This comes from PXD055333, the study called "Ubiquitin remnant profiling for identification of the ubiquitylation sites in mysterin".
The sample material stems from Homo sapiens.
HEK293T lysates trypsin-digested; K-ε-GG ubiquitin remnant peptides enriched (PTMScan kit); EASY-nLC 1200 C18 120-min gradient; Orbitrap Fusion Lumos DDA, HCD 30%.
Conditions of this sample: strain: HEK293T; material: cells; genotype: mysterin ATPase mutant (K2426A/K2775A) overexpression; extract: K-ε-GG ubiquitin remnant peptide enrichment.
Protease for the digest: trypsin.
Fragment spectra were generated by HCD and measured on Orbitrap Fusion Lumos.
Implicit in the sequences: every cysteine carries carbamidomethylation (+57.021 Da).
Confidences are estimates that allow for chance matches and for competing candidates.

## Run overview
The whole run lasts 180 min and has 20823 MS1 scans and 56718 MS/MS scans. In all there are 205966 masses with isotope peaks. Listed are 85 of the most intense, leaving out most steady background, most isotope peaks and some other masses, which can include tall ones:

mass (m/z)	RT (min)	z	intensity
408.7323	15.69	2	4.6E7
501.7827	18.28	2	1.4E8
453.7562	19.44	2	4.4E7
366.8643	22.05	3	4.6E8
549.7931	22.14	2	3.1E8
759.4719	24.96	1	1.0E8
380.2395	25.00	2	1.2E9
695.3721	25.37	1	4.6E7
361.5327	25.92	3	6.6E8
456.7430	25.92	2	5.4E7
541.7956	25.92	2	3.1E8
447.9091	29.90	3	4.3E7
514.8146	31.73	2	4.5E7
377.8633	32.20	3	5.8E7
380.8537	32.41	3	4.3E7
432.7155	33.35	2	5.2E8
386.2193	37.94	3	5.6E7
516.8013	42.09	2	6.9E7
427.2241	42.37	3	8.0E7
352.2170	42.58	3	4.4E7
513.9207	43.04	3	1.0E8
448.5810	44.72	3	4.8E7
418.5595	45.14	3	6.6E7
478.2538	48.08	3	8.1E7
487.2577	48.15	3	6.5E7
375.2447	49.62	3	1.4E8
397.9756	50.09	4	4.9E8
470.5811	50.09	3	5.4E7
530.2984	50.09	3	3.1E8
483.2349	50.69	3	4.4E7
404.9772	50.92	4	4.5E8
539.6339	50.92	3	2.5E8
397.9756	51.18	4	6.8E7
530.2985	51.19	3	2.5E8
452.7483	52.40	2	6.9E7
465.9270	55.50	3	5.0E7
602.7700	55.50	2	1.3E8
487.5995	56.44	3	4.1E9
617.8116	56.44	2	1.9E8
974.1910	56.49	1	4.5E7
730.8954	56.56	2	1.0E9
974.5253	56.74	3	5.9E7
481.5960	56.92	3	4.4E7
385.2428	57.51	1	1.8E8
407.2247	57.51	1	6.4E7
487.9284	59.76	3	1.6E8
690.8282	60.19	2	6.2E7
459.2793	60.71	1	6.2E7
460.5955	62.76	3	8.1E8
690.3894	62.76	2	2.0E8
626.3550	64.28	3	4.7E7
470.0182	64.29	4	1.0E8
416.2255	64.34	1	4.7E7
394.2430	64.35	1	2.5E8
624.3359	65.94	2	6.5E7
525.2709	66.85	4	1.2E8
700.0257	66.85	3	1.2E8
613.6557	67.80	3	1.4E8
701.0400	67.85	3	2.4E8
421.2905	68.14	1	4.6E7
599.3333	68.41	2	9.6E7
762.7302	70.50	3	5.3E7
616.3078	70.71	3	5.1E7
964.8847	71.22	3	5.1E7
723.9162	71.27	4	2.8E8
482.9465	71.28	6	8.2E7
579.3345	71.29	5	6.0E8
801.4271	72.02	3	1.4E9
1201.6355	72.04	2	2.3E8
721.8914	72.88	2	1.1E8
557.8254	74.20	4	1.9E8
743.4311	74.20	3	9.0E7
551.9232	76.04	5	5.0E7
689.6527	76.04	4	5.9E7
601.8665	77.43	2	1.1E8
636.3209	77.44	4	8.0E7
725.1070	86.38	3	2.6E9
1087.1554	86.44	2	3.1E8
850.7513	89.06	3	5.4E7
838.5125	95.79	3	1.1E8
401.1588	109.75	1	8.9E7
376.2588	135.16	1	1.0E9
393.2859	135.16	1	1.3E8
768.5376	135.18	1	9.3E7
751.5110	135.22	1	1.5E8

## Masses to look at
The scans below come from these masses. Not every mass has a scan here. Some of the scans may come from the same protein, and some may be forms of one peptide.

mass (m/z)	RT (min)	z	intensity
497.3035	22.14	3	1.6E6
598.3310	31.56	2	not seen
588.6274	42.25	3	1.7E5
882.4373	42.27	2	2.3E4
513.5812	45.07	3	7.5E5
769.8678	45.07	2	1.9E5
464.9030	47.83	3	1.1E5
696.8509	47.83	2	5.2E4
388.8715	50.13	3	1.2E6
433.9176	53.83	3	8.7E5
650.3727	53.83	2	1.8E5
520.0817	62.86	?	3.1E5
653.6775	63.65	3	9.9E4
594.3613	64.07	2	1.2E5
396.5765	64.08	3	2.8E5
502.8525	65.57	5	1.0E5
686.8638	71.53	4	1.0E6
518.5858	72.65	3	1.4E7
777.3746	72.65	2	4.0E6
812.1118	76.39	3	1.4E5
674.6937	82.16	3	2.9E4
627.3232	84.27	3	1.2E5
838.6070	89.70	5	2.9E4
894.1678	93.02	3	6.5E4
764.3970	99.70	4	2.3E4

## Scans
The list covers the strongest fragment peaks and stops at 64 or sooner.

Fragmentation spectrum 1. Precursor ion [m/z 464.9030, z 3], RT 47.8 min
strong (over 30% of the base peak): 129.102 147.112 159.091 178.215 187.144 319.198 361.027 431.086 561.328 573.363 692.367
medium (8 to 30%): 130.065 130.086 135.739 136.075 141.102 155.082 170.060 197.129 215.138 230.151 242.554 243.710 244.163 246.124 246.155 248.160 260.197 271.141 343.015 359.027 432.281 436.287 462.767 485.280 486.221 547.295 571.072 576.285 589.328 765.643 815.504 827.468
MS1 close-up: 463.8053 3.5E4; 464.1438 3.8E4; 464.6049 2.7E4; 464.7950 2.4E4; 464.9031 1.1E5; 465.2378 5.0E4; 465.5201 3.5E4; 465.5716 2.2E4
Best hit: WSNAK(+114.04)MEIATK
Estimated probability: 0.99
Not ruled out: none
Annotated peaks: 147.112 (y1), 248.160 (y2), 319.198 (y3), 432.281 (y4), 561.328 (y5), 692.367 (y6), 129.102 (y1-H2O), 130.086 (y1-NH3), 230.151 (y2-H2O), 246.124 (a2), 159.091 (W immonium)

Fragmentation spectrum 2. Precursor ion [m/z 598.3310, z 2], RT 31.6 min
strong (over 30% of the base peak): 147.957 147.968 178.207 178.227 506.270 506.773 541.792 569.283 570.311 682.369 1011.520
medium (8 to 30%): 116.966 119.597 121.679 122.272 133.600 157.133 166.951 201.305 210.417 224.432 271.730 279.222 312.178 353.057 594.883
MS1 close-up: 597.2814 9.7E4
Best hit: LASK(+114.04)LQEHR
Estimated probability: 0.99
Not ruled out: none
Annotated peaks: 312.178 (y2), 569.283 (y4), 682.369 (y5), 1011.520 (y7), 506.270 (y7²⁺), 541.792 (y8²⁺), 157.133 (a2), 506.773 (y7²⁺ isotope)

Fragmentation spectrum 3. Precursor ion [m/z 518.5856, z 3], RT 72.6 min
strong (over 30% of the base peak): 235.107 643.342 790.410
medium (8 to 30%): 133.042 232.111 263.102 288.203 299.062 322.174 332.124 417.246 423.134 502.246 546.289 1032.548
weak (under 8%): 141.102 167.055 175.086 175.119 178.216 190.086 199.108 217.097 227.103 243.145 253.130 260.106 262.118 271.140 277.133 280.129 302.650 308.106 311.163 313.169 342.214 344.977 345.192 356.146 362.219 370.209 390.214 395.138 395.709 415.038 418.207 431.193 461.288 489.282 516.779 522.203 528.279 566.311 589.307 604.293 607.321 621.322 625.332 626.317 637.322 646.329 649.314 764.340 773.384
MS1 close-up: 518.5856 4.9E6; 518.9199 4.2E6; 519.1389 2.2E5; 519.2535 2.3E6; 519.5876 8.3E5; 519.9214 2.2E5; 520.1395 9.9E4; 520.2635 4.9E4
Best hit: DFCVK(+114.04)FPEEIR
Estimated probability: 0.99
Not ruled out: none
Annotated peaks: 175.119 (y1), 288.203 (y2), 417.246 (y3), 546.289 (y4), 643.342 (y5), 322.174 (y5²⁺), 790.410 (y6), 395.709 (y6²⁺), 1032.548 (y7), 516.779 (y7²⁺), 566.311 (y8²⁺), 646.329 (y9²⁺), 263.102 (b2), 423.134 (b3), 522.203 (b4), 764.340 (b5), 528.279 (y4-H2O), 625.332 (y5-H2O), 626.317 (y5-NH3), 313.169 (y5-H2O²⁺), 773.384 (y6-NH3), 637.322 (y9-H2O²⁺), 235.107 (a2), 395.138 (a3), 199.108 (internal-PE-CO), 227.103 (internal-PE), 232.111 (internal-CV-CO), 260.106 (internal-CV), 308.106 (internal-FC), 342.214 (internal-VK(+114.04)), 356.146 (internal-PEE), 362.219 (internal-K(+114.04)F-CO), 390.214 (internal-K(+114.04)F), 489.282 (internal-VK(+114.04)F), 502.246 (internal-CVK(+114.04)), 649.314 (internal-FCVK(+114.04)), 133.042 (C(cam) immonium)

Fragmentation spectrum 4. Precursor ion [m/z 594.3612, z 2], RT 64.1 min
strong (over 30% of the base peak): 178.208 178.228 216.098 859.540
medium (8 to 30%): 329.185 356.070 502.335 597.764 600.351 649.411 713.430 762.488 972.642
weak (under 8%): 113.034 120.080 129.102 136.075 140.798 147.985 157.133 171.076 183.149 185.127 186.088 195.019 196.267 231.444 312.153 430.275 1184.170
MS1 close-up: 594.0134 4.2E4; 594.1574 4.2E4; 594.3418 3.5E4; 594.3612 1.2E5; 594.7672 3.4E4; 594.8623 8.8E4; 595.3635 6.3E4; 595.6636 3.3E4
Best hit: TNLPIFK(+114.04)LK
Estimated probability: 0.98
Not ruled out: none
Annotated peaks: 502.335 (y3), 649.411 (y4), 762.488 (y5), 859.540 (y6), 430.275 (y6²⁺), 972.642 (y7), 216.098 (b2), 329.185 (b3), 129.102 (y1-H2O), 312.153 (b3-NH3), 600.351 (internal-PIFK(+114.04)), 120.080 (F immonium)

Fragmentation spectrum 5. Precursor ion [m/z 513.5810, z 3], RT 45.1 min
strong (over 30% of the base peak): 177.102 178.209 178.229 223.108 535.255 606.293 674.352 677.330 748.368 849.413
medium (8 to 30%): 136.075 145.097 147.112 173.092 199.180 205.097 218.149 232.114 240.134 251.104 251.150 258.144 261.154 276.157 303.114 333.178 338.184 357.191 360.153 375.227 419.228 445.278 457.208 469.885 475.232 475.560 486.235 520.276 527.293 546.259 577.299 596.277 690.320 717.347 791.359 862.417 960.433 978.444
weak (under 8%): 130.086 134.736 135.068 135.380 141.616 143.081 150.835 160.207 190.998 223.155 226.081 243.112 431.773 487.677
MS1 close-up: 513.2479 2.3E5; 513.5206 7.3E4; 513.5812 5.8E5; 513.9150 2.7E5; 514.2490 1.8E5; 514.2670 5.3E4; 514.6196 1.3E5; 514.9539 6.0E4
Best hit: GFNK(+114.04)ETAAACVEK
Estimated probability: 0.99
Not ruled out: none
Annotated peaks: 147.112 (y1), 276.157 (y2), 375.227 (y3), 535.255 (y4), 606.293 (y5), 677.330 (y6), 748.368 (y7), 849.413 (y8), 978.444 (y9), 205.097 (b2), 690.320 (b5), 791.359 (b6), 862.417 (b7), 130.086 (y1-NH3), 258.144 (y2-H2O), 960.433 (y9-H2O), 177.102 (a2), 143.081 (internal-AA), 145.097 (internal-TA-CO), 173.092 (internal-TA), 303.114 (internal-AAC), 357.191 (internal-NK(+114.04))

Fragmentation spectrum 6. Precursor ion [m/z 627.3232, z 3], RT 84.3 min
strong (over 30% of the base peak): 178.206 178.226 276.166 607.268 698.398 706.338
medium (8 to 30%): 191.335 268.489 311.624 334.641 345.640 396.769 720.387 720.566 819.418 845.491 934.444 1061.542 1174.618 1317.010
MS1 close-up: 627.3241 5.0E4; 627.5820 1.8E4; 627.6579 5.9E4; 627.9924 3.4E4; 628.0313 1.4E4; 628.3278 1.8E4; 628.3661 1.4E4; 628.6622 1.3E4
Best hit: K(+114.04)VGWIFTDLVSEDTR
Estimated probability: 0.90
Not ruled out: none
Annotated peaks: 276.166 (y2), 607.268 (y5), 706.338 (y6), 819.418 (y7), 934.444 (y8), 698.398 (b5), 1061.542 (b8), 1174.618 (b9)

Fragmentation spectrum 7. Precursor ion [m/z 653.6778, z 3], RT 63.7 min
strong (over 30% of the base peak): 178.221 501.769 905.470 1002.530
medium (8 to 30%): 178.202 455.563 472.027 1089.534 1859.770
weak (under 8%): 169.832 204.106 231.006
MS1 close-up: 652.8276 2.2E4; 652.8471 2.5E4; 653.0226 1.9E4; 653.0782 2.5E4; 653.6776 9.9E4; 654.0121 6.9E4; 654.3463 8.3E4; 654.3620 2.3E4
Best hit: VSK(+114.04)ELQASPPDLYIER
Estimated probability: 0.60
Not ruled out: none of these 0.40
Annotated peaks: 905.470 (y7), 1002.530 (y8), 501.769 (y8²⁺)

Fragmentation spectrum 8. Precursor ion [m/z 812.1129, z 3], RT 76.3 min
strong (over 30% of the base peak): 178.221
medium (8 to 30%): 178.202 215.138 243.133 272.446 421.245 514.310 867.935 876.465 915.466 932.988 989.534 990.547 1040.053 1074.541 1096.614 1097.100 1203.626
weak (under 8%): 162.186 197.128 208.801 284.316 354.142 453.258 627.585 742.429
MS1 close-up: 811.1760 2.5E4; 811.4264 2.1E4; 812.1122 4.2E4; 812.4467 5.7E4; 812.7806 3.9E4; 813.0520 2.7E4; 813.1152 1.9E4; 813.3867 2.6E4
Best hit: EILTLLQGVHQGAGFQDIPK(+114.04)R
Estimated probability: 0.90
Not ruled out: none
Annotated peaks: 514.310 (y3), 742.429 (y5), 876.465 (y15²⁺), 932.988 (y16²⁺), 989.534 (y17²⁺), 1040.053 (y18²⁺), 1096.614 (y19²⁺), 243.133 (b2), 867.935 (y15-NH3²⁺), 215.138 (a2)

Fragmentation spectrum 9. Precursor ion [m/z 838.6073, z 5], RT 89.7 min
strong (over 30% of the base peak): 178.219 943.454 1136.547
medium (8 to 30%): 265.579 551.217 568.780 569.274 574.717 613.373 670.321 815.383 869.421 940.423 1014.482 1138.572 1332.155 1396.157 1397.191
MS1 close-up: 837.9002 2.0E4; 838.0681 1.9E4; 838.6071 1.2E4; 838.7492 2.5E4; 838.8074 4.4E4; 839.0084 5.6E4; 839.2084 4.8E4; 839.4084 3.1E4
Best hit: SK(+114.04)GHGFITPADGGPDIFLHISDVEGEYVPVEGDEVTYK
Estimated probability: 0.60
Not ruled out: none of these 0.40
Annotated peaks: 940.423 (y8), 1136.547 (y10), 568.780 (y10²⁺), 670.321 (b13²⁺), 1396.157 (b26²⁺)

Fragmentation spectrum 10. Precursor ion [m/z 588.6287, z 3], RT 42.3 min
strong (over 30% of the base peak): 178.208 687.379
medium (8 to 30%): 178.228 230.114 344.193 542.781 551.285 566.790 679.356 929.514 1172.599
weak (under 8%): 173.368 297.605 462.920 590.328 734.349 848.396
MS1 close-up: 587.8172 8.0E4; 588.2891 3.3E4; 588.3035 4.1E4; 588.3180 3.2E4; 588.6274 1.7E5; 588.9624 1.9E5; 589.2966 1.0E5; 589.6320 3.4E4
Best hit: TQAYQDQK(+114.04)PGTSGLR
Estimated probability: 0.90
Not ruled out: none
Annotated peaks: 590.328 (y6), 687.379 (y7), 344.193 (y7²⁺), 929.514 (y8), 1172.599 (y10), 230.114 (b2)

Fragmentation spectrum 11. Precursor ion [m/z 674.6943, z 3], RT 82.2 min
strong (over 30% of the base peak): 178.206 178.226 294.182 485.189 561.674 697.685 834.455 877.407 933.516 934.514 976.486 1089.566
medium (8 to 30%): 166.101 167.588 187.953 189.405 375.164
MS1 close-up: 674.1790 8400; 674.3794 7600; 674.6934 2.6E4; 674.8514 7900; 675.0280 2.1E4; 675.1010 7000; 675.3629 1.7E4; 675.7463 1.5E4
Best hit: K(+114.04)EYGGLDVLVNNAGIAFK
Estimated probability: 0.90
Not ruled out: none
Annotated peaks: 294.182 (y2), 834.455 (y8), 933.516 (y9), 877.407 (b7), 976.486 (b8), 1089.566 (b9), 934.514 (y9 isotope)

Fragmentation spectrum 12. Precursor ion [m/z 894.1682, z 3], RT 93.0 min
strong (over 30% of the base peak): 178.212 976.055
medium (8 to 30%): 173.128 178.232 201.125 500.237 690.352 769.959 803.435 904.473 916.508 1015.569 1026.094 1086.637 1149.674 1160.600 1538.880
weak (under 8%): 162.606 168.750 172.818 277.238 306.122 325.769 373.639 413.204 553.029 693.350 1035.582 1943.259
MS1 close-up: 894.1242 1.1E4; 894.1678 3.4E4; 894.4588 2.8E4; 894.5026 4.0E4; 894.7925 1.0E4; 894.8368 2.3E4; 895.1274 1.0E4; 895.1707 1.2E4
Best hit: SLETSLVPLSDPK(+114.04)LAVLITNSNVR
Estimated probability: 0.90
Not ruled out: none
Annotated peaks: 690.352 (y6), 803.435 (y7), 916.508 (y8), 1015.569 (y9), 1086.637 (y10), 1538.880 (y13), 769.959 (y13²⁺), 976.055 (y17²⁺), 201.125 (b2), 413.204 (b4-H2O), 500.237 (b5-H2O), 173.128 (a2)

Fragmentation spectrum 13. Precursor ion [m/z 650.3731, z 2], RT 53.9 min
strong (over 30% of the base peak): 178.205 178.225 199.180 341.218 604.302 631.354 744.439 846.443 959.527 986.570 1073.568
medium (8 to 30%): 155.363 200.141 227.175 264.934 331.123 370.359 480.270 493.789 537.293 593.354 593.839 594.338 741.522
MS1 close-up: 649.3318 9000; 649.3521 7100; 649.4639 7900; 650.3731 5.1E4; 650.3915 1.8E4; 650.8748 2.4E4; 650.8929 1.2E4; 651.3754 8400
Best hit: LLNLK(+114.04)NDSLR
Estimated probability: 0.99
Not ruled out: none
Annotated peaks: 604.302 (y5), 846.443 (y6), 959.527 (y7), 480.270 (y7²⁺), 1073.568 (y8), 537.293 (y8²⁺), 227.175 (b2), 341.218 (b3), 199.180 (a2)

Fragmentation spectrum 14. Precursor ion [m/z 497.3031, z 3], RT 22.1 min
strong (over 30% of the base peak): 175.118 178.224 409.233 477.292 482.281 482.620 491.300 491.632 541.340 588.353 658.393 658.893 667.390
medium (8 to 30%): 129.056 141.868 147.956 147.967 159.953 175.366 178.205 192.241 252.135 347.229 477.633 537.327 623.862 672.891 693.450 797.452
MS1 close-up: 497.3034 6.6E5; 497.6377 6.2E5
Best hit: unassigned

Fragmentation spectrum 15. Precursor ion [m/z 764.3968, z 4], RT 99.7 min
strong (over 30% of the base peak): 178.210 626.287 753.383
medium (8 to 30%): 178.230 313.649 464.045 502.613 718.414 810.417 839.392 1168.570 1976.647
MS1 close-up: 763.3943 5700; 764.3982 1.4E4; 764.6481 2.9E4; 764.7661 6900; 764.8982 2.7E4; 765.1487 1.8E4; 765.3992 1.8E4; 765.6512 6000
Best hit: IDFLNK(+114.04)AEFLMIPAGLNTLNVPGCHR
Estimated probability: 0.60
Not ruled out: none of these 0.40
Annotated peaks: 626.287 (y5), 313.649 (y5²⁺), 839.392 (y7), 753.383 (y14²⁺)

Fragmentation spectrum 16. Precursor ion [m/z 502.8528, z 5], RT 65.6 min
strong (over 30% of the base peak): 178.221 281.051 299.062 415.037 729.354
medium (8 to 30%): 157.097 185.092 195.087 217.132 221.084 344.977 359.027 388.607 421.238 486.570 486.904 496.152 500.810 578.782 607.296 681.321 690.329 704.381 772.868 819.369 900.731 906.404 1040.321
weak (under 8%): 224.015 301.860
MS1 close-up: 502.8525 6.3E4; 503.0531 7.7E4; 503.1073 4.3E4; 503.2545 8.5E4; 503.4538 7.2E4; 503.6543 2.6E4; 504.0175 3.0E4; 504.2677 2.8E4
Best hit: GHTK(+114.04)LAFPSPFGHLSEGFSHSR
Estimated probability: 0.90
Not ruled out: none
Annotated peaks: 690.329 (y6), 819.369 (y7), 906.404 (y8), 578.782 (y10²⁺), 607.296 (y11²⁺), 729.354 (y13²⁺), 486.570 (y13³⁺), 772.868 (y14²⁺), 195.087 (b2), 704.381 (b6-H2O), 486.904 (y13³⁺ isotope)

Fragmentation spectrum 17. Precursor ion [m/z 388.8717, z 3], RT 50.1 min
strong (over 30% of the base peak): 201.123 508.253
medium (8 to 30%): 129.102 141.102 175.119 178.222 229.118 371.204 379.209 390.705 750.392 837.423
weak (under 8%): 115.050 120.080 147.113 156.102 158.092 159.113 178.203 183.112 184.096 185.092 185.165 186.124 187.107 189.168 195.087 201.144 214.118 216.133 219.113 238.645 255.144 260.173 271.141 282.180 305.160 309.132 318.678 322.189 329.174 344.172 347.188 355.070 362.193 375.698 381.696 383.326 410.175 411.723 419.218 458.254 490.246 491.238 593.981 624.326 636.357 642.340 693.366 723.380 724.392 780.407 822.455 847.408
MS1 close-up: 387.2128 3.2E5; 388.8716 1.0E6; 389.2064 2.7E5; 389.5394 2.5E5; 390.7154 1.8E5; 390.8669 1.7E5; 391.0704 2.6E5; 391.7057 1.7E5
Best hit: DLVSK(+114.04)EGFR
Estimated probability: 0.99
Not ruled out: none
Annotated peaks: 175.119 (y1), 322.189 (y2), 379.209 (y3), 508.253 (y4), 750.392 (y5), 375.698 (y5²⁺), 837.423 (y6), 419.218 (y6²⁺), 229.118 (b2), 158.092 (y1-NH3), 305.160 (y2-NH3), 490.246 (y4-H2O), 201.123 (a2), 159.113 (internal-VS-CO), 187.107 (internal-VS), 120.080 (F immonium)

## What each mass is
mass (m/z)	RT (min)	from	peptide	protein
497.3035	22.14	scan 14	unknown	-
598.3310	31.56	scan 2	LASK(+114.04)LQEHR	GIGYF2
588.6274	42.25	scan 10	TQAYQDQK(+114.04)PGTSGLR	PGM1
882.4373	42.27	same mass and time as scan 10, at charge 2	TQAYQDQK(+114.04)PGTSGLR	PGM1
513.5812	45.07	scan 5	GFNK(+114.04)ETAAACVEK	TSN
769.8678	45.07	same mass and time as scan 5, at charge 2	GFNK(+114.04)ETAAACVEK	TSN
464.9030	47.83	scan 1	WSNAK(+114.04)MEIATK	PPA1
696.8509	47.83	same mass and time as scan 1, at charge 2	WSNAK(+114.04)MEIATK	PPA1
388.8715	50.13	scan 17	DLVSK(+114.04)EGFR	GALK1
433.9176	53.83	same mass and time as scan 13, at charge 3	LLNLK(+114.04)NDSLR	TSN
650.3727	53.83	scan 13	LLNLK(+114.04)NDSLR	TSN
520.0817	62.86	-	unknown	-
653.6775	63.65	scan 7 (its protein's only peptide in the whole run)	VSK(+114.04)ELQASPPDLYIER (uncertain)	CACUL1, if the peptide is right (rests on one peptide)
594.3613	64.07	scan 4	TNLPIFK(+114.04)LK	SNX3 (or a close relative)
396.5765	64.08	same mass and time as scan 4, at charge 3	TNLPIFK(+114.04)LK	SNX3 (or a close relative)
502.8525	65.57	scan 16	GHTK(+114.04)LAFPSPFGHLSEGFSHSR	SQSTM1
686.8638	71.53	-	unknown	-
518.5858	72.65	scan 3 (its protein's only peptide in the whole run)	DFCVK(+114.04)FPEEIR	ZFYVE28 (rests on one peptide)
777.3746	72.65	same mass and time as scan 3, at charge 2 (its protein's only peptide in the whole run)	DFCVK(+114.04)FPEEIR	ZFYVE28 (rests on one peptide)
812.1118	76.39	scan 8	EILTLLQGVHQGAGFQDIPK(+114.04)R	TSN
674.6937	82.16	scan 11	K(+114.04)EYGGLDVLVNNAGIAFK	CBR1
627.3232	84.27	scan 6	K(+114.04)VGWIFTDLVSEDTR	NPLOC4
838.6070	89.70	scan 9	SK(+114.04)GHGFITPADGGPDIFLHISDVEGEYVPVEGDEVTYK (uncertain)	CARHSP1, if the peptide is right
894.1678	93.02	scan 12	SLETSLVPLSDPK(+114.04)LAVLITNSNVR	GALK1
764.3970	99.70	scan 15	IDFLNK(+114.04)AEFLMIPAGLNTLNVPGCHR (uncertain)	HIVEP1, if the peptide is right

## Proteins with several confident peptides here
- Scans 5, 8 and 13: 3 peptides of Translin (TSN, Q15631). These scans cover residues 37-57, 183-192 and 216-228 of its 228 residues.
- Scans 12 and 17: 2 peptides of Galactokinase (GALK1, P51570). These scans cover residues 205-228 and 268-276 of its 392 residues.